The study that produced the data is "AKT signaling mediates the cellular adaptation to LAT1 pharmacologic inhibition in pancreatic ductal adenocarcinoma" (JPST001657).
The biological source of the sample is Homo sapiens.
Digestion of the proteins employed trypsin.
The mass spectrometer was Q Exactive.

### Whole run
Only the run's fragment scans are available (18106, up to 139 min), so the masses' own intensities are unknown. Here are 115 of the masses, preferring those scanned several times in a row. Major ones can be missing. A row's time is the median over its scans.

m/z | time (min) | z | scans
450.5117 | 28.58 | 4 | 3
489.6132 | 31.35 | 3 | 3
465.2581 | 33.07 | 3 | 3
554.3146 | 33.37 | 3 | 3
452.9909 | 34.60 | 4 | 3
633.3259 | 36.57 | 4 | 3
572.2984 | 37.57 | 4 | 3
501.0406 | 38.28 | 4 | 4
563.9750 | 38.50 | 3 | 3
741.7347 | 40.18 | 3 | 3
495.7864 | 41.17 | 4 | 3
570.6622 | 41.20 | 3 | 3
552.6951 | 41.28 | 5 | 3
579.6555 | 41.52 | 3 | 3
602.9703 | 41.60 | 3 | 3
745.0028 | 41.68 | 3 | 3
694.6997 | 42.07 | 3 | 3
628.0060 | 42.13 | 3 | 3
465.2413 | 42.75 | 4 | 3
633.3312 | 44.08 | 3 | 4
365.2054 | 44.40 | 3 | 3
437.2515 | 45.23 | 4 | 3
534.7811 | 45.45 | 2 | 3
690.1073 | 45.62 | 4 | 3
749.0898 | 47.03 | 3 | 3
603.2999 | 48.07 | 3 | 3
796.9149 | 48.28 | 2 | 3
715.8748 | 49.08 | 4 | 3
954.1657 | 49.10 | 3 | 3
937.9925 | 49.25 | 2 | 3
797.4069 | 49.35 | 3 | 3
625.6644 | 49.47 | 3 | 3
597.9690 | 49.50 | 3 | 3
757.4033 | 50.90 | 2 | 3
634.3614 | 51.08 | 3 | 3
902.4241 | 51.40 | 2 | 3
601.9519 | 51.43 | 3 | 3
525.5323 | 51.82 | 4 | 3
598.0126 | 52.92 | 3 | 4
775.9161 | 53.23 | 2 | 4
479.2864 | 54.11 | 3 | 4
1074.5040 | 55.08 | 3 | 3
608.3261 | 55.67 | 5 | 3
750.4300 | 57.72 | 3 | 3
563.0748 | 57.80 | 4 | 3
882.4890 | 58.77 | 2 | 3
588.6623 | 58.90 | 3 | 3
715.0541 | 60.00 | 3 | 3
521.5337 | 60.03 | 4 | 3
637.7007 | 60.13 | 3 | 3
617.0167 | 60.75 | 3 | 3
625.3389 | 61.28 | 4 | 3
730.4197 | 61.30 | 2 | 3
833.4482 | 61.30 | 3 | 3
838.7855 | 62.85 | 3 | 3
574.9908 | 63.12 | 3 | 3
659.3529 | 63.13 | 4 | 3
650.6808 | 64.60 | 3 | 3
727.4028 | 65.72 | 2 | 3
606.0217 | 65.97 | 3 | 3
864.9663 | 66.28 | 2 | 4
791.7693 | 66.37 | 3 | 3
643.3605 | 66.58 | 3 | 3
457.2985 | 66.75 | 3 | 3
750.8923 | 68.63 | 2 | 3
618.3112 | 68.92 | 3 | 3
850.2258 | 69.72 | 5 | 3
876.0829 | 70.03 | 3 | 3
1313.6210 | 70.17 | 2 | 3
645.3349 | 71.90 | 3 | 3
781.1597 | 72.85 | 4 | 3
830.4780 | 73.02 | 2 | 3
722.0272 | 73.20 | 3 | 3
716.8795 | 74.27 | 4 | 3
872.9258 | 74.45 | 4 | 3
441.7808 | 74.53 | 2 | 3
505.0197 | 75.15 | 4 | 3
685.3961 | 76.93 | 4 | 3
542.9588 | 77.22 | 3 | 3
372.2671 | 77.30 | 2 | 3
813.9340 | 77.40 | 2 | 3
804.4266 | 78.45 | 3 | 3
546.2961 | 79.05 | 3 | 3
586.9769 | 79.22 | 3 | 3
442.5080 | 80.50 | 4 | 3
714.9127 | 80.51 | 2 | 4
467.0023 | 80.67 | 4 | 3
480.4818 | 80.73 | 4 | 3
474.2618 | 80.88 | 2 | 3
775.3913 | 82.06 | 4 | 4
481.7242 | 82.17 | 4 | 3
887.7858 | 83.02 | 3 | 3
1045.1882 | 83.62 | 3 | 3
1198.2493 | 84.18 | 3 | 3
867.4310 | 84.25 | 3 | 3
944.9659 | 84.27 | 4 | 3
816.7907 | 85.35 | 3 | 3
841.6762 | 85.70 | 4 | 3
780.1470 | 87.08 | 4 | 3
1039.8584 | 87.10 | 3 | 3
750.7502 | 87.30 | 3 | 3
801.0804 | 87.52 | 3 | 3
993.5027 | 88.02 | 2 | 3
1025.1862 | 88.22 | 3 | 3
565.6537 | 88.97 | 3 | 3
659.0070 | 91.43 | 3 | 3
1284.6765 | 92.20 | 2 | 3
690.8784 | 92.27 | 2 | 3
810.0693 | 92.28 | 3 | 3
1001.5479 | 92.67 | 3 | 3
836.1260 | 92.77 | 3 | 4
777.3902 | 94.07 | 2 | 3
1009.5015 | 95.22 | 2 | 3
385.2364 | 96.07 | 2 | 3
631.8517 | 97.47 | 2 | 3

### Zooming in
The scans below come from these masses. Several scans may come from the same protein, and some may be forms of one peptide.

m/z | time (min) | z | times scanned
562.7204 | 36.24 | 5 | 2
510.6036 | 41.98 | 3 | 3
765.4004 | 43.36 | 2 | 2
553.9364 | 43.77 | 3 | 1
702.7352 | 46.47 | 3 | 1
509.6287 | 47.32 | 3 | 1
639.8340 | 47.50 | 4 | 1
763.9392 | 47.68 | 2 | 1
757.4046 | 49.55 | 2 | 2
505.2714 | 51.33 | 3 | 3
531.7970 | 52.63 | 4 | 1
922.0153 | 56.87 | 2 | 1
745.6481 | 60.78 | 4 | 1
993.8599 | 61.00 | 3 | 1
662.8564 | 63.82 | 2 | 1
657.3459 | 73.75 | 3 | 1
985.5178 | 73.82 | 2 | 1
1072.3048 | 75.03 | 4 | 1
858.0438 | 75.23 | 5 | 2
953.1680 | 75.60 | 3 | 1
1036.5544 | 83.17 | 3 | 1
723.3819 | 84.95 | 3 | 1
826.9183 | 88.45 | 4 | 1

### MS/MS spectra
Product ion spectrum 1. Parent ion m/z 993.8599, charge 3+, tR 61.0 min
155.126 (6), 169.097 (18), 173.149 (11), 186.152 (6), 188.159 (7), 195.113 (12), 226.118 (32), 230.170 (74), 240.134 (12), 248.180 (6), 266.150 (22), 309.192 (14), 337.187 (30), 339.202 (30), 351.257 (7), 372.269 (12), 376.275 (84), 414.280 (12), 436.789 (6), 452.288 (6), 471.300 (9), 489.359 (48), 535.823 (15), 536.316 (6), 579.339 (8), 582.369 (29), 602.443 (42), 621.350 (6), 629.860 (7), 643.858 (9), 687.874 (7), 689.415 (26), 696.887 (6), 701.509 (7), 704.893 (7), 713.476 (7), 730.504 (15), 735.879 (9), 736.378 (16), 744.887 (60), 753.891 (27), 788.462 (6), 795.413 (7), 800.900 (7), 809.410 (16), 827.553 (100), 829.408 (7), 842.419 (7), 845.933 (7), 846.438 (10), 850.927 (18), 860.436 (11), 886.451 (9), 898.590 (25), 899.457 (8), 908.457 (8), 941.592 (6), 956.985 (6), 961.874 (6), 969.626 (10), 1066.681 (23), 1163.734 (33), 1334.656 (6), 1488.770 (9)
Identified fragments: 376.275 = y1; 489.359 = y2; 602.443 = y3; 730.504 = y4; 827.553 = y5; 414.280 = y5++; 898.590 = y6; 969.626 = y7; 1066.681 = y8; 1163.734 = y9; 582.369 = y9++; 372.269 = b2++; 436.789 = b3++; 713.476 = y4-NH3; 941.592 = b4-H3PO4; 471.300 = b4-H3PO4++; 535.823 = b5-H3PO4++; 579.339 = b6-H3PO4++; 643.858 = b7-H3PO4++; 1488.770 = b9-H3PO4; 744.887 = b9-H3PO4++; 809.410 = b10-H3PO4++; 908.457 = b12-H3PO4++; 956.985 = b13-H3PO4++; 169.097 = PA internal; 195.113 = PP internal; 226.118 = PQ internal; 240.134 = PAA internal; 266.150 = PPA internal; 337.187 = PPAA internal; 339.202 = PQL internal; 452.288 = PQLI internal; 230.170 = cleaved tag
Hits:
1) [+229.1629]-K[+229.1629]RES[+79.9663]ESESDETPPAAPQLIK[+229.1629] | confident, 99%
Protein: H/ACA ribonucleoprotein complex subunit DKC1 (DKC1, O60832)

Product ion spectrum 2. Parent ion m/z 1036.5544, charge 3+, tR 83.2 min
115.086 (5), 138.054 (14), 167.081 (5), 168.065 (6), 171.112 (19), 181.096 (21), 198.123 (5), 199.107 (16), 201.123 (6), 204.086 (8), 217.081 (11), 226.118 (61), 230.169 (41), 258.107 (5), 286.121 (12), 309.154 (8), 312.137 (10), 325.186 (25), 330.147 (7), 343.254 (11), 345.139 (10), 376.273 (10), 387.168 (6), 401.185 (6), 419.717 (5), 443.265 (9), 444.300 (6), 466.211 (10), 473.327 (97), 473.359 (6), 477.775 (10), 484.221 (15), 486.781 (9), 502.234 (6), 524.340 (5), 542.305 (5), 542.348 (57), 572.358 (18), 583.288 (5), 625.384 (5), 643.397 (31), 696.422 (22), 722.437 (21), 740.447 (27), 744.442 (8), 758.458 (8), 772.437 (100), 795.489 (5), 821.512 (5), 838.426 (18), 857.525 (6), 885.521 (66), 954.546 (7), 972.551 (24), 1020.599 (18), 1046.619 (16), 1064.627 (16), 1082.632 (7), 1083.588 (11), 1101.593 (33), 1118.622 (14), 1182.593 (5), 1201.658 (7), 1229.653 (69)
Identified fragments: 376.273 = y1; 473.327 = y2; 772.437 = y5; 885.521 = y6; 443.265 = y6++; 972.551 = y7; 486.781 = y7++; 1101.593 = y8; 542.348 = y3-H2O; 954.546 = y7-H2O; 477.775 = y7-H2O++; 1083.588 = y8-H2O; 230.169 = cleaved tag
Hits:
1) [+229.1629]-AYERHVLLLGFT[+79.9663]PLSESIPDSPK[+229.1629] | possible, 45%
2) [+229.1629]-AYERHVLLLGFTPLS[+79.9663]ESIPDSPK[+229.1629] | possible, 40%
3) other | unlikely, 15%
The peaks do not settle the modification site.
Protein: Fatty acid hydroxylase domain-containing protein 2 (FAXDC2, Q96IV6)

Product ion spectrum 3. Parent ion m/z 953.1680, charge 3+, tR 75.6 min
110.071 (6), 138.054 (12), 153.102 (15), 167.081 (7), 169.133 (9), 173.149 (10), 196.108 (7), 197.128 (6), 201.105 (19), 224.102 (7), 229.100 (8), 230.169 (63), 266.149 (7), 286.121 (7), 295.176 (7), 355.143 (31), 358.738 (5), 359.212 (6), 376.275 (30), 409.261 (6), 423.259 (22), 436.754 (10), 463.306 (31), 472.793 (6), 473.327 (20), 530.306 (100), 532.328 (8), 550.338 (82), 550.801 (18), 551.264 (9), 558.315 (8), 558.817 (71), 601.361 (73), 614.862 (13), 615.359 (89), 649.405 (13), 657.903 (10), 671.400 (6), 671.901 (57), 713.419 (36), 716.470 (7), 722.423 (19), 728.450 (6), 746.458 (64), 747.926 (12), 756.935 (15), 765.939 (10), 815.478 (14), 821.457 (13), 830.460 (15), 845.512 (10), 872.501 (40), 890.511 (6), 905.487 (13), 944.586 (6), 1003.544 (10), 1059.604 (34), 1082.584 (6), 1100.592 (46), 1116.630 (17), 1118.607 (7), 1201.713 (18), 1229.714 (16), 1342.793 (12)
Identified fragments: 376.275 = y1; 463.306 = y2; 550.338 = y3; 649.405 = y4; 746.458 = y5; 551.264 = y8++; 359.212 = b1; 716.470 = b2; 358.738 = b2++; 845.512 = b3; 423.259 = b3++; 944.586 = b4; 472.793 = b4++; 1059.604 = b5; 530.306 = b5++; 1116.630 = b6; 558.817 = b6++; 1229.714 = b7; 615.359 = b7++; 1342.793 = b8; 671.901 = b8++; 722.423 = b9++; 765.939 = b10++; 830.460 = b11++; 532.328 = y3-H2O; 728.450 = y5-H2O; 815.478 = y6-H3PO4; 872.501 = y7-H3PO4; 436.754 = y7-H3PO4++; 1003.544 = y8-H3PO4; 1100.592 = y9-H3PO4; 550.801 = y9-H3PO4++; 713.419 = b9-H2O++; 756.935 = b10-H2O++; 821.457 = b11-H2O++; 1201.713 = a7; 169.133 = PV-CO internal; 197.128 = PV internal; 201.105 = PM-CO internal; 229.100 = PM internal; 286.121 = PMG internal; 230.169 = cleaved tag
Hits:
1) [+229.1629]-EK[+229.1629]EVDGLLTSEPMGS[+79.9663]PVSSK[+229.1629] | confident, 99%
Protein: Ataxin-2-like protein (ATXN2L, Q8WWM7)

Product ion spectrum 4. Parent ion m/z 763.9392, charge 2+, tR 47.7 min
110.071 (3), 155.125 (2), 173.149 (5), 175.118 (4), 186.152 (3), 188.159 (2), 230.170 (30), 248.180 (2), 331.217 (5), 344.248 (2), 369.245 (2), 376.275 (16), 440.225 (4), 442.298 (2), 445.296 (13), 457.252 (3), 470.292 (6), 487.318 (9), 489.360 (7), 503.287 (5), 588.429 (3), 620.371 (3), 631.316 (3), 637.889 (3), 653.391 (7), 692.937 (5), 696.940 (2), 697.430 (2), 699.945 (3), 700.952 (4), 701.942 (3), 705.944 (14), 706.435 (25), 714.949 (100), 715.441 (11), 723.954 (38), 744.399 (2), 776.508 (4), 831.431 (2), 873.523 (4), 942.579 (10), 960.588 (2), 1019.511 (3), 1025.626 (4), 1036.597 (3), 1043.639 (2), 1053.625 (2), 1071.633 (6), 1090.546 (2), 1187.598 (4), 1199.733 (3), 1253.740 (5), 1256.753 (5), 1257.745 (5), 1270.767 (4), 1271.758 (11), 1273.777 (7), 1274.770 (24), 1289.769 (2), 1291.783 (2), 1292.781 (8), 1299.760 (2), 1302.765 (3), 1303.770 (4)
Identified fragments: 376.275 = y1; 489.360 = y2; 588.429 = y3; 776.508 = y5; 331.217 = b1; 487.318 = b2; 942.579 = y7-H3PO4; 470.292 = b2-NH3; 653.391 = b4-H3PO4; 1053.625 = b8-H3PO4; 714.949 = prec-H3PO4++; 230.170 = cleaved tag
Hits:
1) [+229.1629]-TRPS[+79.9663]STVIK[+229.1629] | probable, 95%
Protein: Heterochromatin protein 1-binding protein 3 (HP1BP3, Q5SSJ5)

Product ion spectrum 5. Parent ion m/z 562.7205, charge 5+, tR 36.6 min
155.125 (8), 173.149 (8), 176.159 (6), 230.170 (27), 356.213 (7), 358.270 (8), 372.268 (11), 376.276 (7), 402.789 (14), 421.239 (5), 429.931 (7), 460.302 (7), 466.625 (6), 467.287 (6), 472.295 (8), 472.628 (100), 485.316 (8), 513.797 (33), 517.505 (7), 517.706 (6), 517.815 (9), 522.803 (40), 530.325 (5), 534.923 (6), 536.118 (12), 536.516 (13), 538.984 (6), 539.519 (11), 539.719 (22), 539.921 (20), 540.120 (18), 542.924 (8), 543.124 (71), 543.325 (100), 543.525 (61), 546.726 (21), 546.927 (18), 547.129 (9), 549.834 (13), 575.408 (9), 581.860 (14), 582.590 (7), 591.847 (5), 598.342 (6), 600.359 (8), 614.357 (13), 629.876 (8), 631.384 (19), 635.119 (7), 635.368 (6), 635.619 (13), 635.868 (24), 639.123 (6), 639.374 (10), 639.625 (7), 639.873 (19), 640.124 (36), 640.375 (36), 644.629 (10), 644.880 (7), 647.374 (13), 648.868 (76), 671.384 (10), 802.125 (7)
Identified fragments: -
Hits: no reliable match

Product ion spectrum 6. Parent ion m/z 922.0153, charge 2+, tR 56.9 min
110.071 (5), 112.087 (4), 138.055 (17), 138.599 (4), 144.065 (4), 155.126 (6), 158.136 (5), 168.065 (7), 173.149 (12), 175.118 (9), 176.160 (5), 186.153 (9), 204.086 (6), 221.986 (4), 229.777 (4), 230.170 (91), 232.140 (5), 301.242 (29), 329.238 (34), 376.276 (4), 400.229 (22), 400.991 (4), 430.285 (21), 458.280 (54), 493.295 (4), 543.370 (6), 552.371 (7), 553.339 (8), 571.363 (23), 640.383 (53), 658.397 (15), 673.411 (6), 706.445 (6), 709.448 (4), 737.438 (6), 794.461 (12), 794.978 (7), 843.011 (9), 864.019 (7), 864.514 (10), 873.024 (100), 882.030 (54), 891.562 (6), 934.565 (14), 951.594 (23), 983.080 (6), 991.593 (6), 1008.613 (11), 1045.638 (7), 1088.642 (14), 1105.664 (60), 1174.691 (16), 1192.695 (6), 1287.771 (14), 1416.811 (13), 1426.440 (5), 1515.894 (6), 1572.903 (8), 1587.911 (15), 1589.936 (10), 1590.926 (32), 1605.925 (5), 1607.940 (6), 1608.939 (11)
Identified fragments: 175.118 = y1; 232.140 = y2; 400.229 = y4; 951.594 = y7; 1008.613 = y8; 1105.664 = y9; 553.339 = y9++; 329.238 = b1; 458.280 = b2; 571.363 = b3; 934.565 = y7-NH3; 991.593 = y8-NH3; 1088.642 = y9-NH3; 1174.691 = y10-H3PO4; 1287.771 = y11-H3PO4; 1416.811 = y12-H3PO4; 640.383 = b4-H3PO4; 737.438 = b5-H3PO4; 794.461 = b6-H3PO4; 673.411 = b9-H3PO4++; 301.242 = a1; 430.285 = a2; 543.370 = a3; 873.024 = prec-H3PO4++; 552.371 = PPK[+229.1629] internal; 706.445 = PGPPK[+229.1629] internal; 112.087 = immonium R-NH3; 230.170 = cleaved tag
Hits:
1) [+229.1629]-VELS[+79.9663]PGPPK[+229.1629]PAGR | confident, 99%
Protein: Pseudouridylate synthase RPUSD2 (RPUSD2, Q8IZ73)

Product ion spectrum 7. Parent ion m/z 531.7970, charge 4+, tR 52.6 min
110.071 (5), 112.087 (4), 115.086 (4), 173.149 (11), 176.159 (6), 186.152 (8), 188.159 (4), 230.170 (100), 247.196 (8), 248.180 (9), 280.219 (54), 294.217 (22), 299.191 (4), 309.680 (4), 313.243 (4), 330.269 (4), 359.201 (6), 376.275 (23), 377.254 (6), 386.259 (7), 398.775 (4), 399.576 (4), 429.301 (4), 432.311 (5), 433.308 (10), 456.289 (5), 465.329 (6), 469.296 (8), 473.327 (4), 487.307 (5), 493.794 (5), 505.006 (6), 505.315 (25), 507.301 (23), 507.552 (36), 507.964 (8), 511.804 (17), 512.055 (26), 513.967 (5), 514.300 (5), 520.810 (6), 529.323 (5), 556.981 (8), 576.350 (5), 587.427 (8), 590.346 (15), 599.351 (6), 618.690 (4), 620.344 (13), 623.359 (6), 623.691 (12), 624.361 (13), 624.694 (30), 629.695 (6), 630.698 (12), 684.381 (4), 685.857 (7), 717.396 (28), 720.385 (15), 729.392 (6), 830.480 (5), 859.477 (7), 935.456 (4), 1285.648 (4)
Identified fragments: 376.275 = y1; 505.315 = y2; 620.344 = y3; 717.396 = y4; 359.201 = y4++; 830.480 = y5; 493.794 = y6++; 587.427 = b1; 294.217 = b1++; 487.307 = y2-H2O; 720.385 = y11-H3PO4++; 377.254 = b3-H3PO4++; 456.289 = b5-H3PO4++; 520.810 = b6-H3PO4++; 507.301 = prec-H3PO4++++; 112.087 = immonium R-NH3; 230.170 = cleaved tag; 507.552 = prec-H3PO4++++ 13C
Hits:
1) [+229.1629]-K[+229.1629]PS[+79.9663]ASERLPDEK[+229.1629] | possible, 60%
2) [+229.1629]-K[+229.1629]PSAS[+79.9663]ERLPDEK[+229.1629] | possible, 40%
The peaks do not settle the modification site.
Protein: Pericentriolar material 1 protein (PCM1, Q15154)

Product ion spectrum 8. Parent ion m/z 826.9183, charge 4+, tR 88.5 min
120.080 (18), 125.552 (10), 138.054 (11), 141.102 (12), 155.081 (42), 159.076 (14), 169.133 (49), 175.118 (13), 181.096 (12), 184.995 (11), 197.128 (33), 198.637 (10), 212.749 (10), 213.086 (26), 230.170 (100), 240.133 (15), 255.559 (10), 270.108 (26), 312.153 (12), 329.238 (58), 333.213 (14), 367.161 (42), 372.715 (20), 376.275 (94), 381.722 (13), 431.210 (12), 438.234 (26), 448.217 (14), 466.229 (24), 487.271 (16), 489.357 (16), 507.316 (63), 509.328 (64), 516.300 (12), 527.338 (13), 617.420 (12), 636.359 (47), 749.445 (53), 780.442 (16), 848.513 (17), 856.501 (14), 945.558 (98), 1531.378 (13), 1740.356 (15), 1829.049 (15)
Identified fragments: 376.275 = y1; 507.316 = y2; 636.359 = y3; 749.445 = y4; 848.513 = y5; 945.558 = y6; 329.238 = b1; 527.338 = b3; 509.328 = b3-H2O; 780.442 = b6-H3PO4; 155.081 = PG internal; 159.076 = AS internal; 169.133 = VP-CO internal; 197.128 = VP internal; 213.086 = PD internal; 270.108 = GPD internal; 312.153 = PDV internal; 367.161 = PGPD internal; 466.229 = PGPDV internal; 230.170 = cleaved tag
Hits:
1) [+229.1629]-VPTPS[+79.9663]SVASAETNSQQPGPDVPVLEMK[+229.1629] at M+1 | possible, 40%
2) [+229.1629]-VPTPSS[+79.9663]VASAETNSQQPGPDVPVLEMK[+229.1629] at M+1 | unlikely, 20%
3) [+229.1629]-VPTPS[+79.9663]SVASAETN[+0.9840]SQQPGPDVPVLEMK[+229.1629] | unlikely, 10%
4) [+229.1629]-VPT[+79.9663]PSSVASAETNSQQPGPDVPVLEMK[+229.1629] at M+1 | unlikely, 5%
5) other | unlikely, 25%
Protein: CREB-binding protein (CREBBP, Q92793), if the peptide is right

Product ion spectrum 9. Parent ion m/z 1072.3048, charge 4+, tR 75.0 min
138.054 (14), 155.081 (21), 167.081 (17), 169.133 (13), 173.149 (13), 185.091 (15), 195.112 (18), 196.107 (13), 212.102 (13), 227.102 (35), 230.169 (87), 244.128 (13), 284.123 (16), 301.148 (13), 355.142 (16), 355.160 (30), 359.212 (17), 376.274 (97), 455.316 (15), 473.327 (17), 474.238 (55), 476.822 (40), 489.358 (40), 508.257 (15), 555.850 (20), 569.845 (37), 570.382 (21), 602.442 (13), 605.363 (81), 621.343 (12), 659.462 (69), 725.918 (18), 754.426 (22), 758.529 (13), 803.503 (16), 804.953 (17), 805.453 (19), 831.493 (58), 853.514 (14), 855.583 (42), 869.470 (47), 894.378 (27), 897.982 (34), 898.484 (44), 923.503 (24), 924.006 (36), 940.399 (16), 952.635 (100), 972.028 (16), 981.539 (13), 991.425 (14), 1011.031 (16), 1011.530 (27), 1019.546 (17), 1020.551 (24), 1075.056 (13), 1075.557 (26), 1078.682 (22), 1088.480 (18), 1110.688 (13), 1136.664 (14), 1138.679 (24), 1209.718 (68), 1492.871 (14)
Identified fragments: 376.274 = y1; 489.358 = y2; 602.442 = y3; 659.462 = y4; 758.529 = y5; 855.583 = y6; 952.635 = y7; 476.822 = y7++; 359.212 = b1; 474.238 = b2; 831.493 = b3; 1138.679 = b6; 569.845 = b6++; 1209.718 = b7; 605.363 = b7++; 725.918 = b10++; 754.426 = b11++; 804.953 = b12++; 869.470 = b13++; 897.982 = b14++; 1011.031 = b16++; 1075.056 = b17++; 1078.682 = y9-H3PO4; 923.503 = y16-H3PO4++; 972.028 = y17-H3PO4++; 1020.551 = y18-H3PO4++; 803.503 = a3; 1110.688 = a6; 155.081 = GP internal; 167.081 = PS-H2O internal; 185.091 = PS internal; 195.112 = PP internal; 227.102 = PE internal; 284.123 = EGP internal; 355.142 = PPC[+57.0215] internal; 355.160 = PEQ internal; 455.316 = K[+229.1629]P internal; 230.169 = cleaved tag; 805.453 = b12++ 13C; 898.484 = b14++ 13C; 924.006 = y16-H3PO4++ 13C; 1011.530 = b16++ 13C; 1075.557 = b17++ 13C
Hits:
1) [+229.1629]-EDK[+229.1629]PPLAPSGGTEGPEQPPPPC[+57.0215]PSQTGS[+79.9663]PPVGLIK[+229.1629] | probable, 90%
Protein: Ataxin-2-like protein (ATXN2L, Q8WWM7)

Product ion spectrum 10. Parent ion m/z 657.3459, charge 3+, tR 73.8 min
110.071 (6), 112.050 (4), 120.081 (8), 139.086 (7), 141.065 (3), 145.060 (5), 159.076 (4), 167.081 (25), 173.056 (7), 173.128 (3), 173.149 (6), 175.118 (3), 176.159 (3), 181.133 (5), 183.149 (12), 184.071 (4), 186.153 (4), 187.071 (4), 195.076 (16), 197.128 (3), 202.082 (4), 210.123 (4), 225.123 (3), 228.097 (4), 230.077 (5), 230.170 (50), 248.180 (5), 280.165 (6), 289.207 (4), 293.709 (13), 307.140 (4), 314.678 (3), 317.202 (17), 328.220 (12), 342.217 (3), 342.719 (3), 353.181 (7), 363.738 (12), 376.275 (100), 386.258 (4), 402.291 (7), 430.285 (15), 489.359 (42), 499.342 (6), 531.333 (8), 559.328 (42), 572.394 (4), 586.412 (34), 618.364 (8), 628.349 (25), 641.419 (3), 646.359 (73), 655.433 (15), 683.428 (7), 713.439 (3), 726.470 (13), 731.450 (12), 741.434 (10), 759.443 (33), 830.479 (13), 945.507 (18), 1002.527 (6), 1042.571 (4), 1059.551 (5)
Identified fragments: 376.275 = y1; 489.359 = y2; 586.412 = y3; 293.709 = y3++; 317.202 = b1; 430.285 = b2; 559.328 = b3; 646.359 = b4; 759.443 = b5; 830.479 = b6; 945.507 = b7; 1002.527 = b8; 1059.551 = b9; 655.433 = y4-H3PO4; 328.220 = y4-H3PO4++; 726.470 = y5-H3PO4; 363.738 = y5-H3PO4++; 1042.571 = y9-H3PO4; 628.349 = b4-H2O; 741.434 = b5-H2O; 289.207 = a1; 402.291 = a2; 531.333 = a3; 618.364 = a4; 731.450 = a5; 141.065 = SA-H2O internal; 145.060 = GS internal; 159.076 = SA internal; 173.056 = DG internal; 184.071 = GGS-H2O internal; 187.071 = AD internal; 202.082 = GGS internal; 230.077 = DGG internal; 230.170 = cleaved tag
Hits:
1) [+229.1629]-SLESLADGGSAS[+79.9663]PIK[+229.1629] | confident, 99%
Protein: Fanconi anemia group E protein (FANCE, Q9HB96)

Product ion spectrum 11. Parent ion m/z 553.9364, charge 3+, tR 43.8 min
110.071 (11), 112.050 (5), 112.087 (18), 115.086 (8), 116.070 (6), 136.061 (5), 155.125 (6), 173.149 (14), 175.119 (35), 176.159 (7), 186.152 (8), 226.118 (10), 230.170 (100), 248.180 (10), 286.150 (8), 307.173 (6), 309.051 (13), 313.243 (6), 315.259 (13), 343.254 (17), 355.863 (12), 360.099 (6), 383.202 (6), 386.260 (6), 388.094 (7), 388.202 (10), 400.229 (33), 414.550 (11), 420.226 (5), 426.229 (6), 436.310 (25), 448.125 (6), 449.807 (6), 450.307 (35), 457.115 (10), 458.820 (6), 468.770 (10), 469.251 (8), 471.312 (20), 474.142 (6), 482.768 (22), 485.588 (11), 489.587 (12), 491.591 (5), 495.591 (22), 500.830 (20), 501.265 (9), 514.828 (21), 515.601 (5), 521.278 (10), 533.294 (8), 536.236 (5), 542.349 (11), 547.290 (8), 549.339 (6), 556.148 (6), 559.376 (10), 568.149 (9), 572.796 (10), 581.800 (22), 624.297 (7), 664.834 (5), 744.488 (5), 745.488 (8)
Identified fragments: -
Hits: none found

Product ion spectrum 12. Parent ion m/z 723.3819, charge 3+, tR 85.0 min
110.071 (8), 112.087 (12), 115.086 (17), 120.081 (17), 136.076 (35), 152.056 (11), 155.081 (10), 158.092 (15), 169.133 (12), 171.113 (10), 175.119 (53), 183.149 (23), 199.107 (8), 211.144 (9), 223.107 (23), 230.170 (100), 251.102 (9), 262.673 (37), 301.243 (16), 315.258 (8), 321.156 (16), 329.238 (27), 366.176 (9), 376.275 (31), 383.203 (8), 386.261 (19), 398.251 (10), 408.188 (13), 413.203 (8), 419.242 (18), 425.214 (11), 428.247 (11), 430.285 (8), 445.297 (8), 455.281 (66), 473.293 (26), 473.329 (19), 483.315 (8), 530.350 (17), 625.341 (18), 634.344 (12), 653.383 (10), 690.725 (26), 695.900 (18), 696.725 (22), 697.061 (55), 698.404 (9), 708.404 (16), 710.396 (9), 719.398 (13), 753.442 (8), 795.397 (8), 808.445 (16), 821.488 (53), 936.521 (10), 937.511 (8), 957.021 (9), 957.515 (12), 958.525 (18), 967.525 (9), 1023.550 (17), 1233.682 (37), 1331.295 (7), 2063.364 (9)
Identified fragments: 175.119 = y1; 425.214 = y3; 708.404 = y6; 821.488 = y7; 936.521 = y8; 1023.550 = y9; 1233.682 = y11; 808.445 = y14++; 329.238 = b1; 386.261 = b2; 158.092 = y1-NH3; 321.156 = y2-NH3; 408.188 = y3-NH3; 455.281 = b3-H3PO4; 419.242 = b6-H3PO4++; 625.341 = b10-H3PO4++; 710.396 = b12-H3PO4++; 301.243 = a1; 690.725 = prec-H3PO4+++; 171.113 = LG internal; 183.149 = PL-CO internal; 211.144 = PL internal; 223.107 = SY-CO internal; 251.102 = SY internal; 383.203 = PER internal; 413.203 = PLSD internal; 112.087 = immonium R-NH3; 136.076 = immonium Y; 230.170 = cleaved tag
Hits:
1) [+229.1629]-VGS[+79.9663]PERPLSDLGLISYR | confident, 99%
Protein: Histone acetyltransferase KAT7 (KAT7, O95251)

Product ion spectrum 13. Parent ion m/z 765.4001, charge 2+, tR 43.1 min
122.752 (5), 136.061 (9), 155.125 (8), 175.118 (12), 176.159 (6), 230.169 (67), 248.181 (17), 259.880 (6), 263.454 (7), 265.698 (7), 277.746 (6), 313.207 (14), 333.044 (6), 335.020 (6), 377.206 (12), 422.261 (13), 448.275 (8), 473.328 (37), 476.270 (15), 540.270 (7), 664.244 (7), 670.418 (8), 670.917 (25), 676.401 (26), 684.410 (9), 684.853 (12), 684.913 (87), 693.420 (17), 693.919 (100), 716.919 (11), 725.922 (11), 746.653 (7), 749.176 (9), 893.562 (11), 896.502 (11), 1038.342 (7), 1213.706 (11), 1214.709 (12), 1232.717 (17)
Identified fragments: 473.328 = y2; 377.206 = b1; 540.270 = b2; 476.270 = b2-CH4SO; 230.169 = cleaved tag
Hits:
1) [+229.1629]-M[+15.9949]YPPRS[+79.9663]PK[+229.1629] | probable, 90%
Protein: Ataxin-2-like protein (ATXN2L, Q8WWM7)

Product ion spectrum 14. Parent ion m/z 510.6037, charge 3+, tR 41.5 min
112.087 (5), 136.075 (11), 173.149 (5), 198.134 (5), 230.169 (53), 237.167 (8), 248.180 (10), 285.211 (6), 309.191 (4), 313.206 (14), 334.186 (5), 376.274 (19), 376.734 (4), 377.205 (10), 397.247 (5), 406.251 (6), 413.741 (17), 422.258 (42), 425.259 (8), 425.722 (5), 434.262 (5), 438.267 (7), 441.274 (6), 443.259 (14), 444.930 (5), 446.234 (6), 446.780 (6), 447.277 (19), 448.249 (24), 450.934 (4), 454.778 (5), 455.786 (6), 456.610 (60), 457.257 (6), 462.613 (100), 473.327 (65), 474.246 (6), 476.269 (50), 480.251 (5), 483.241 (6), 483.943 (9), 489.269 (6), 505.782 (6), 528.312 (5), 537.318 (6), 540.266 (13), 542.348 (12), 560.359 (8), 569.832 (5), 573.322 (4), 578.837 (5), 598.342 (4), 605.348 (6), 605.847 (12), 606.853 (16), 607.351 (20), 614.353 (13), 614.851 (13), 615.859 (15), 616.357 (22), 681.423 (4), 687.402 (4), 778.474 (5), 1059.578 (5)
Same neutral mass as scan 13, at another charge, but 2 min earlier. Shared peaks include that scan's b1, b2 and y2.
Identified fragments: 376.274 = y1; 473.327 = y2; 237.167 = y2++; 377.205 = b1; 540.266 = b2; 542.348 = y3-H3PO4; 446.780 = y6-H3PO4++; 528.312 = y7-H3PO4++; 476.269 = b2-CH4SO; 573.322 = b3-CH4SO; 480.251 = b6-H3PO4++; 489.269 = prec-CH4SO+++; 112.087 = immonium R-NH3; 136.075 = immonium Y; 230.169 = cleaved tag
Hits:
1) [+229.1629]-M[+15.9949]YPPRS[+79.9663]PK[+229.1629] | confident, 99%
Protein: Ataxin-2-like protein (ATXN2L, Q8WWM7)

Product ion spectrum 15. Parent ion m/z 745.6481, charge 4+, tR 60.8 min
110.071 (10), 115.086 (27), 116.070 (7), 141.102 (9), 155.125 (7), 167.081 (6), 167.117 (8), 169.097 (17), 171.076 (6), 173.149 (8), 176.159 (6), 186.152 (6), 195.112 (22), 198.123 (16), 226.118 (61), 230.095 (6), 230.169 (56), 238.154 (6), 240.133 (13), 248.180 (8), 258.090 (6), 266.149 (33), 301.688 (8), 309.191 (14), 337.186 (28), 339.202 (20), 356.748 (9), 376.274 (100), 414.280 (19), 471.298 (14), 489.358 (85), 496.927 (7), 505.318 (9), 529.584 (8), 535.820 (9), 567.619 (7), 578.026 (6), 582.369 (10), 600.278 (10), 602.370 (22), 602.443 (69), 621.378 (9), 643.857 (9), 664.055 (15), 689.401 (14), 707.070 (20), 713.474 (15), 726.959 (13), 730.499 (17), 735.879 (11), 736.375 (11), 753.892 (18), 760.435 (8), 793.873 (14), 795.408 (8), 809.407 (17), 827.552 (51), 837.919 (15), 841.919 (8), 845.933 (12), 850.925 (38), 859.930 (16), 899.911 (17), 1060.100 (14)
The same neutral mass as scan 1, in a different charge state and at about the same time. Recurring here: scan 1's y1, y2, y3, y4, y5, y5++ and y9++.
Identified fragments: 376.274 = y1; 489.358 = y2; 602.443 = y3; 730.499 = y4; 827.552 = y5; 414.280 = y5++; 582.369 = y9++; 793.873 = b9++; 529.584 = b9+++; 713.474 = y4-NH3; 471.298 = b4-H3PO4++; 535.820 = b5-H3PO4++; 643.857 = b7-H3PO4++; 809.407 = b10-H3PO4++; 859.930 = b11-H3PO4++; 899.911 = b11-H2O++; 141.102 = PA-CO internal; 167.117 = PP-CO internal; 169.097 = PA internal; 195.112 = PP internal; 198.123 = PQ-CO internal; 226.118 = PQ internal; 240.133 = PAA internal; 266.149 = PPA internal; 337.186 = PPAA internal; 339.202 = PQL internal; 230.169 = cleaved tag
Hits:
1) [+229.1629]-K[+229.1629]RES[+79.9663]ESESDETPPAAPQLIK[+229.1629] | confident, 98%
Protein: H/ACA ribonucleoprotein complex subunit DKC1 (DKC1, O60832)

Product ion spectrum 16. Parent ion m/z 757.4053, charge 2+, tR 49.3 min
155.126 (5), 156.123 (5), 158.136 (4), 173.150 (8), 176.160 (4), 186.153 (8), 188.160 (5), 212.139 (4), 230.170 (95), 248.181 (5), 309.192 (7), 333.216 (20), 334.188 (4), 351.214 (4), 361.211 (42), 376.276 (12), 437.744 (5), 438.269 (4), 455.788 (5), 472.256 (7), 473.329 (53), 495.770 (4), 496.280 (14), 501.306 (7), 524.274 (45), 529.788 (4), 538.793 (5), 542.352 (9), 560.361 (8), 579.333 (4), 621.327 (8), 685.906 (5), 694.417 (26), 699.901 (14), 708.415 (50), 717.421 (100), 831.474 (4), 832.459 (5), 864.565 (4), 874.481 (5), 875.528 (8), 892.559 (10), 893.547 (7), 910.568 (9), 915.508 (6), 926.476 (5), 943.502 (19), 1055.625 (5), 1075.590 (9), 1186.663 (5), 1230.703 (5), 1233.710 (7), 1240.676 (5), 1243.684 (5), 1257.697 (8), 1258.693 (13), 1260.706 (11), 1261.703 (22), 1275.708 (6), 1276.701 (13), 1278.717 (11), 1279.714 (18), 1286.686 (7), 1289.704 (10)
Relative to scan 13, this peptide measures about 15.99 Da lighter. The peaks in common include scan 13's y2. Shifted by that mass: scan 13's b1 to 361.211, b2 to 524.274.
Identified fragments: 376.276 = y1; 473.329 = y2; 495.770 = y6++; 361.211 = b1; 524.274 = b2; 621.327 = b3; 874.481 = b5; 437.744 = b5++; 542.352 = y3-H3PO4; 892.559 = y6-H3PO4; 1055.625 = y7-H3PO4; 943.502 = b6-H3PO4; 472.256 = b6-H3PO4++; 333.216 = a1; 496.280 = a2; 708.415 = prec-H3PO4++; 351.214 = PPR internal; 230.170 = cleaved tag
Hits:
1) [+229.1629]-MYPPRS[+79.9663]PK[+229.1629] | confident, 99%
Protein: Ataxin-2-like protein (ATXN2L, Q8WWM7)

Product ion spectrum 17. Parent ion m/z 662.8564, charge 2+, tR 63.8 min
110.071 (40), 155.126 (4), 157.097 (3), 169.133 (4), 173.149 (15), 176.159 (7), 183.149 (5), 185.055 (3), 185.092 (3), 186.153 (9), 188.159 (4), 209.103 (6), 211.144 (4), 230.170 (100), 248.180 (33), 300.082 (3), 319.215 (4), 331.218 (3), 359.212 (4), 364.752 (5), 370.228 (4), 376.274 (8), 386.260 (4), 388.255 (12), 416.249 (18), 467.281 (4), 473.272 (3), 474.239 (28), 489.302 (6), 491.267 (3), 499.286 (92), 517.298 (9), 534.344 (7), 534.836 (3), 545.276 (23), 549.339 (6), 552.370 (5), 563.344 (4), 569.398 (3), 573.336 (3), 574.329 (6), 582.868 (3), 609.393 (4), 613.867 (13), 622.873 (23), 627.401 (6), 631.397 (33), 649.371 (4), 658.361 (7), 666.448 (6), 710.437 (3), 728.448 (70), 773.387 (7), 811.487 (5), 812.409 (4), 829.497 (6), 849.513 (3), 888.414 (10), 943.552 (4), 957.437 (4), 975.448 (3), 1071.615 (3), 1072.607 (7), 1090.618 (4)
Identified fragments: 534.344 = y3; 631.397 = y4; 728.448 = y5; 416.249 = b1; 710.437 = y5-H2O; 811.487 = y6-H3PO4; 499.286 = b2-H3PO4; 388.255 = a1; 613.867 = prec-H3PO4++; 552.370 = PPK[+229.1629] internal; 609.393 = PPK[+229.1629]G internal; 230.170 = cleaved tag
Hits:
1) [+229.1629]-WT[+79.9663]PPK[+229.1629]GT | confident, 98%
Protein: Histone acetyltransferase KAT7 (KAT7, O95251)

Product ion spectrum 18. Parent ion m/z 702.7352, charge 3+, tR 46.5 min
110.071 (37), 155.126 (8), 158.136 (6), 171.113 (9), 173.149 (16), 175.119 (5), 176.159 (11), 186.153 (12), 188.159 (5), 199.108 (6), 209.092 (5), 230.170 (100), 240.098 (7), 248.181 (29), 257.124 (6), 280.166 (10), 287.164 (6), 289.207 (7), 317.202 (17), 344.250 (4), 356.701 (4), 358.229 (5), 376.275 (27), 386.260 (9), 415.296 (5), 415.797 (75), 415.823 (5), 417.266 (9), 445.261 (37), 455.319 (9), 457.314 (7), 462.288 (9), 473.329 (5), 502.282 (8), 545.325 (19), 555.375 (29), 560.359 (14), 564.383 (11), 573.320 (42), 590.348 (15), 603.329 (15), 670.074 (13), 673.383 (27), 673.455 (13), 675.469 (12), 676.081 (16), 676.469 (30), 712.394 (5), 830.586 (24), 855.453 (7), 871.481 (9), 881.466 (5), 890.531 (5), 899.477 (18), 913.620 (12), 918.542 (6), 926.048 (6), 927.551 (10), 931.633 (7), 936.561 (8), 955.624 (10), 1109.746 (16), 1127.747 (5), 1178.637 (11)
Identified fragments: 376.275 = y1; 830.586 = y3; 415.797 = y3++; 317.202 = b1; 445.261 = b2; 573.320 = b3; 899.477 = b6; 913.620 = y4-H3PO4; 457.314 = y4-H3PO4++; 1109.746 = y6-H3PO4; 555.375 = y6-H3PO4++; 881.466 = b6-H2O; 1178.637 = b9-H3PO4; 289.207 = a1; 417.266 = a2; 545.325 = a3; 871.481 = a6; 670.074 = prec-H3PO4+++; 230.170 = cleaved tag
Hits:
1) [+229.1629]-SQQQPTPVT[+79.9663]PK[+229.1629]K[+229.1629] | confident, 98%
Protein: Histone acetyltransferase KAT7 (KAT7, O95251)

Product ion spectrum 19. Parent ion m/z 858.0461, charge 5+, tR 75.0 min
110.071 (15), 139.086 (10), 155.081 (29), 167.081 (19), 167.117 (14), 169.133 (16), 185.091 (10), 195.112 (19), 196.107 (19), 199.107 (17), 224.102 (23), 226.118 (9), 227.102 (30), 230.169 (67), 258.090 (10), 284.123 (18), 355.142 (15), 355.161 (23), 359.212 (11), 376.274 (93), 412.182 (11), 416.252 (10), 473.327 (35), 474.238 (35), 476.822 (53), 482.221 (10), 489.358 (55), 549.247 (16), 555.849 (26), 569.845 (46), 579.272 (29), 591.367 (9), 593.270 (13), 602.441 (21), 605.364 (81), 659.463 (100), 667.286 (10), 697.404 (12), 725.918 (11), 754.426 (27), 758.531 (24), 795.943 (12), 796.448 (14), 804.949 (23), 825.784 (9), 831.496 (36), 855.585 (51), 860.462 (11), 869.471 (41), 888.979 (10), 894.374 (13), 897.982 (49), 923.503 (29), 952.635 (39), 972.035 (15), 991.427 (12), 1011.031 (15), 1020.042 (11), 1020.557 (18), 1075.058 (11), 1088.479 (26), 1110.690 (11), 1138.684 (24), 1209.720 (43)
The same neutral mass as scan 9, at another charge and at about the same time. The peaks in common include scan 9's y1, y2, y3, y4, y5, y6, y7 and y7++.
Identified fragments: 376.274 = y1; 489.358 = y2; 602.441 = y3; 659.463 = y4; 758.531 = y5; 855.585 = y6; 952.635 = y7; 476.822 = y7++; 359.212 = b1; 474.238 = b2; 831.496 = b3; 416.252 = b3++; 1138.684 = b6; 569.845 = b6++; 1209.720 = b7; 605.364 = b7++; 697.404 = b9++; 725.918 = b10++; 754.426 = b11++; 804.949 = b12++; 869.471 = b13++; 897.982 = b14++; 1011.031 = b16++; 1075.058 = b17++; 923.503 = y16-H3PO4++; 972.035 = y17-H3PO4++; 1020.557 = y18-H3PO4++; 795.943 = b12-H2O++; 860.462 = b13-H2O++; 888.979 = b14-H2O++; 1110.690 = a6; 155.081 = GP internal; 167.081 = PS-H2O internal; 167.117 = PP-CO internal; 185.091 = PS internal; 195.112 = PP internal; 199.107 = PE-CO internal; 226.118 = QP internal; 227.102 = PE internal; 258.090 = PC[+57.0215] internal; 284.123 = EGP internal; 355.142 = PPC[+57.0215] internal; 355.161 = PEQ internal; 412.182 = GPEQ internal; 549.247 = PPPPC[+57.0215] internal; 667.286 = PPC[+57.0215]PSQ internal; 230.169 = cleaved tag; 796.448 = b12-H2O++ 13C
Hits:
1) [+229.1629]-EDK[+229.1629]PPLAPSGGTEGPEQPPPPC[+57.0215]PSQTGS[+79.9663]PPVGLIK[+229.1629] | possible, 60%
2) [+229.1629]-EDK[+229.1629]PPLAPSGGTEGPEQPPPPC[+57.0215]PSQT[+79.9663]GSPPVGLIK[+229.1629] | unlikely, 20%
3) [+229.1629]-EDK[+229.1629]PPLAPSGGTEGPEQPPPPC[+57.0215]PS[+79.9663]QTGSPPVGLIK[+229.1629] | unlikely, 15%
The peaks do not settle the modification site.
Protein: Ataxin-2-like protein (ATXN2L, Q8WWM7)

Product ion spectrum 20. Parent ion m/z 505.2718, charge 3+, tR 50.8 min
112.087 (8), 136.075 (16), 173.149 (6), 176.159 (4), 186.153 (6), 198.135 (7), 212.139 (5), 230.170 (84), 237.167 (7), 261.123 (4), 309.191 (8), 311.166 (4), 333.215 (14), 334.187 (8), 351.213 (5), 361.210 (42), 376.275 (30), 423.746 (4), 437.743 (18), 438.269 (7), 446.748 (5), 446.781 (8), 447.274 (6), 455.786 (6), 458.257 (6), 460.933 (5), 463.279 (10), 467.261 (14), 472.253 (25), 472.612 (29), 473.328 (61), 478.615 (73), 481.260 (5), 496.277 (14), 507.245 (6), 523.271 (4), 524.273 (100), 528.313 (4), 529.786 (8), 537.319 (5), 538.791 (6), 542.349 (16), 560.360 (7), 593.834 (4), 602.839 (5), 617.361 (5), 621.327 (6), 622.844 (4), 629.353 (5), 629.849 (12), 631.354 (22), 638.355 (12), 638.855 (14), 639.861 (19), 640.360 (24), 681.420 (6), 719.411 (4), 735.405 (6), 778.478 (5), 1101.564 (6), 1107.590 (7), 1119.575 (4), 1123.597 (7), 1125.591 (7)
Same neutral mass as scan 16, in a different charge state. The peaks in common include scan 16's b1, b2, b3, b5++, y1 and y2.
Identified fragments: 376.275 = y1; 473.328 = y2; 237.167 = y2++; 361.210 = b1; 524.273 = b2; 621.327 = b3; 437.743 = b5++; 542.349 = y3-H3PO4; 446.781 = y6-H3PO4++; 528.313 = y7-H3PO4++; 472.253 = b6-H3PO4++; 333.215 = a1; 496.277 = a2; 472.612 = prec-H3PO4+++; 261.123 = YP internal; 351.213 = PPR internal; 112.087 = immonium R-NH3; 136.075 = immonium Y; 230.170 = cleaved tag
Hits:
1) [+229.1629]-MYPPRS[+79.9663]PK[+229.1629] | confident, 99%
Protein: Ataxin-2-like protein (ATXN2L, Q8WWM7)

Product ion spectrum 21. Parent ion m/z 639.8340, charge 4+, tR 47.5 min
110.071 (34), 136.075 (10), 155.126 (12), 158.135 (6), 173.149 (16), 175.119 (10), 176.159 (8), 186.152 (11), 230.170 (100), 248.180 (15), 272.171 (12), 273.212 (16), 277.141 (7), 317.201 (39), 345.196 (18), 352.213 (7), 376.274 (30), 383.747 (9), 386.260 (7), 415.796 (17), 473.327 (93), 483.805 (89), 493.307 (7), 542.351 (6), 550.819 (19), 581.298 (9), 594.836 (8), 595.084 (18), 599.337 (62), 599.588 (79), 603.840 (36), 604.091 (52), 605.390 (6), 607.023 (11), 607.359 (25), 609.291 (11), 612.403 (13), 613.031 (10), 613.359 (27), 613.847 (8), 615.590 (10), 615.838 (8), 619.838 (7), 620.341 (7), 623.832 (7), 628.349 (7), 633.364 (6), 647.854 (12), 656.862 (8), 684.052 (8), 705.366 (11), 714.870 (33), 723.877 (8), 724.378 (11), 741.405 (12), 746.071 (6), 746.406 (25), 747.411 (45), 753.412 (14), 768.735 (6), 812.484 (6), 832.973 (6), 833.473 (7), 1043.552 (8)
Identified fragments: 376.274 = y1; 473.327 = y2; 383.747 = y4++; 483.805 = y6++; 345.196 = b1; 612.403 = y3-NH3; 647.854 = y10-H3PO4++; 705.366 = y11-H3PO4++; 628.349 = b4-CH4SO; 317.201 = a1; 623.832 = prec-CH4SO++++; 110.071 = immonium H; 230.170 = cleaved tag
Hits:
1) [+229.1629]-DM[+15.9949]SLK[+229.1629]DS[+79.9663]GSDLSHRPK[+229.1629] | possible, 50%
2) [+229.1629]-DM[+15.9949]SLK[+229.1629]DSGS[+79.9663]DLSHRPK[+229.1629] | unlikely, 25%
3) [+229.1629]-DM[+15.9949]S[+79.9663]LK[+229.1629]DSGSDLSHRPK[+229.1629] | unlikely, 5%
4) other | unlikely, 20%
The peaks do not settle the modification site.
Protein: Histone acetyltransferase KAT7 (KAT7, O95251)

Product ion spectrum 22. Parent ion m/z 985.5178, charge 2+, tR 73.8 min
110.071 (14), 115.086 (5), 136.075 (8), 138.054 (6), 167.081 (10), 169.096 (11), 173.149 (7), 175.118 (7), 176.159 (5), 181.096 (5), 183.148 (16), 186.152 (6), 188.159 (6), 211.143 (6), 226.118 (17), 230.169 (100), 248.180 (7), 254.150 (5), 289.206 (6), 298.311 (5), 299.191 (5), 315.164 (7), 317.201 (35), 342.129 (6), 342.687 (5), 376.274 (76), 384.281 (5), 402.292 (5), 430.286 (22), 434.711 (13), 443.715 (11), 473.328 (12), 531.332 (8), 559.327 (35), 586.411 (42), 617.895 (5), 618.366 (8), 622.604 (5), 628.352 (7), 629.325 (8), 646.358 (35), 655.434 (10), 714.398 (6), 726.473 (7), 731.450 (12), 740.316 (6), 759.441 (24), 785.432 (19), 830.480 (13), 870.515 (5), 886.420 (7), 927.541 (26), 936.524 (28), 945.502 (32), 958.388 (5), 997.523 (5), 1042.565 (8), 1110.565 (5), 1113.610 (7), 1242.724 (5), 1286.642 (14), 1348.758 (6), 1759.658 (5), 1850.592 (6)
Same neutral mass as scan 10, in a different charge state and at about the same time. Recurring here: scan 10's b2, b3, b4, b5, b6, b7, y1 and y3.
Identified fragments: 376.274 = y1; 586.411 = y3; 317.201 = b1; 430.286 = b2; 559.327 = b3; 646.358 = b4; 759.441 = b5; 830.480 = b6; 945.502 = b7; 655.434 = y4-H3PO4; 726.473 = y5-H3PO4; 870.515 = y7-H3PO4; 927.541 = y8-H3PO4; 1042.565 = y9-H3PO4; 1113.610 = y10-H3PO4; 628.352 = b4-H2O; 1286.642 = b12-H3PO4; 289.206 = a1; 402.292 = a2; 531.332 = a3; 618.366 = a4; 731.450 = a5; 936.524 = prec-H3PO4++; 183.148 = PI-CO internal; 211.143 = PI internal; 230.169 = cleaved tag
Hits:
1) [+229.1629]-SLESLADGGSAS[+79.9663]PIK[+229.1629] | confident, 98%
Protein: Fanconi anemia group E protein (FANCE, Q9HB96)

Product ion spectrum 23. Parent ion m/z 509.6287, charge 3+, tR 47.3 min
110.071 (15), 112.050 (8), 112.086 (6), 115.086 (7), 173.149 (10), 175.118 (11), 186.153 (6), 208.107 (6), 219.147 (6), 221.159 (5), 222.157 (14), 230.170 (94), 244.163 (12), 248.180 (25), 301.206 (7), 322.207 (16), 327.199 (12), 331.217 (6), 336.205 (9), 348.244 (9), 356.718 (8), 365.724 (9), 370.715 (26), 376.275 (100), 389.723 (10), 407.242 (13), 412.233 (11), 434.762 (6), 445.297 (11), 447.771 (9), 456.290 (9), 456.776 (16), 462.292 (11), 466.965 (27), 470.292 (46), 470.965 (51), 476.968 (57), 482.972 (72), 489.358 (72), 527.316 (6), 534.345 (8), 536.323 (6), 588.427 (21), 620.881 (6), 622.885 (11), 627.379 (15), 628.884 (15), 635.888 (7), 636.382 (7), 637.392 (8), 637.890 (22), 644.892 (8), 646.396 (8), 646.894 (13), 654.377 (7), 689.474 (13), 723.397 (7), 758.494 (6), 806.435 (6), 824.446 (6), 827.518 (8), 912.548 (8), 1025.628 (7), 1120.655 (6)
Same neutral mass as scan 4, at another charge and at about the same time. A modification may sit on another residue here, which would move the fragments between the two sites. The peaks in common include scan 4's b1, y1, y2 and y3.
Identified fragments: 376.275 = y1; 489.358 = y2; 588.427 = y3; 689.474 = y4; 331.217 = b1; 244.163 = b2++; 336.205 = b4++; 758.494 = y5-H3PO4; 470.292 = b2-NH3; 654.377 = b4-NH3; 327.199 = b4-H2O++; 370.715 = b5-H3PO4++; 527.316 = b8-H3PO4++; 476.968 = prec-H3PO4+++; 112.086 = immonium R-NH3; 230.170 = cleaved tag
Hits:
1) [+229.1629]-TRPSS[+79.9663]TVIK[+229.1629] | possible, 60%
2) [+229.1629]-TRPS[+79.9663]STVIK[+229.1629] | unlikely, 35%
The peaks do not settle the modification site.
Protein: Heterochromatin protein 1-binding protein 3 (HP1BP3, Q5SSJ5)

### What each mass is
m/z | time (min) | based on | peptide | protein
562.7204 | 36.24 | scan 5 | unassigned | -
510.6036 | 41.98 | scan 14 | [+229.1629]-M[+15.9949]YPPRS[+79.9663]PK[+229.1629] | ATXN2L
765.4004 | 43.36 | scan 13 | [+229.1629]-M[+15.9949]YPPRS[+79.9663]PK[+229.1629] | ATXN2L
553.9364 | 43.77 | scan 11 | unassigned | -
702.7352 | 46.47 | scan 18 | [+229.1629]-SQQQPTPVT[+79.9663]PK[+229.1629]K[+229.1629] | KAT7
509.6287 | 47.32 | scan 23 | [+229.1629]-TRPSS[+79.9663]TVIK[+229.1629] (site uncertain) | HP1BP3
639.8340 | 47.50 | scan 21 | [+229.1629]-DM[+15.9949]SLK[+229.1629]DS[+79.9663]GSDLSHRPK[+229.1629] (site uncertain) | KAT7
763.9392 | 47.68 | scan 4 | [+229.1629]-TRPS[+79.9663]STVIK[+229.1629] | HP1BP3
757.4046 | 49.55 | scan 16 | [+229.1629]-MYPPRS[+79.9663]PK[+229.1629] | ATXN2L
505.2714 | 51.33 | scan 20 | [+229.1629]-MYPPRS[+79.9663]PK[+229.1629] | ATXN2L
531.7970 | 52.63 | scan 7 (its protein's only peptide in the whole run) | [+229.1629]-K[+229.1629]PS[+79.9663]ASERLPDEK[+229.1629] (site uncertain) | PCM1 (rests on one peptide)
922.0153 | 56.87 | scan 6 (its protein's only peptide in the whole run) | [+229.1629]-VELS[+79.9663]PGPPK[+229.1629]PAGR | RPUSD2 (rests on one peptide)
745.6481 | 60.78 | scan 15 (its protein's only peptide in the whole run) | [+229.1629]-K[+229.1629]RES[+79.9663]ESESDETPPAAPQLIK[+229.1629] | DKC1 (rests on one peptide)
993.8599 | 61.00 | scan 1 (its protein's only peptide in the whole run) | [+229.1629]-K[+229.1629]RES[+79.9663]ESESDETPPAAPQLIK[+229.1629] | DKC1 (rests on one peptide)
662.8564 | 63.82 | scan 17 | [+229.1629]-WT[+79.9663]PPK[+229.1629]GT | KAT7
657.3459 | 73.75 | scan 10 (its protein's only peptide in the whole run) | [+229.1629]-SLESLADGGSAS[+79.9663]PIK[+229.1629] | FANCE (rests on one peptide)
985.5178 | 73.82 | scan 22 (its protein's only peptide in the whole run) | [+229.1629]-SLESLADGGSAS[+79.9663]PIK[+229.1629] | FANCE (rests on one peptide)
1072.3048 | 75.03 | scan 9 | [+229.1629]-EDK[+229.1629]PPLAPSGGTEGPEQPPPPC[+57.0215]PSQTGS[+79.9663]PPVGLIK[+229.1629] | ATXN2L
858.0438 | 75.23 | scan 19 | [+229.1629]-EDK[+229.1629]PPLAPSGGTEGPEQPPPPC[+57.0215]PSQTGS[+79.9663]PPVGLIK[+229.1629] (site uncertain) | ATXN2L
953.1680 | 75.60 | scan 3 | [+229.1629]-EK[+229.1629]EVDGLLTSEPMGS[+79.9663]PVSSK[+229.1629] | ATXN2L
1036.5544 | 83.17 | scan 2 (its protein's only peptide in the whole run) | [+229.1629]-AYERHVLLLGFT[+79.9663]PLSESIPDSPK[+229.1629] (site uncertain) | FAXDC2 (rests on one peptide)
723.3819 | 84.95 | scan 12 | [+229.1629]-VGS[+79.9663]PERPLSDLGLISYR | KAT7
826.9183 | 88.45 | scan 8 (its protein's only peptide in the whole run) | [+229.1629]-VPTPS[+79.9663]SVASAETNSQQPGPDVPVLEMK[+229.1629] at M+1 (only a guess) | CREBBP, if the peptide is right (rests on one peptide)

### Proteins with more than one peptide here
- Scans 3, 9, 13, 14, 16, 19 and 20: 3 peptides of Ataxin-2-like protein (ATXN2L, Q8WWM7). These scans cover residues 444-451, 580-599 and 607-641 of its 1075 residues.
- Scans 12, 17, 18 and 21: 4 peptides of Histone acetyltransferase KAT7 (KAT7, O95251). These scans cover residues 80-91, 156-171, 504-520 and 605-611 of its 611 residues.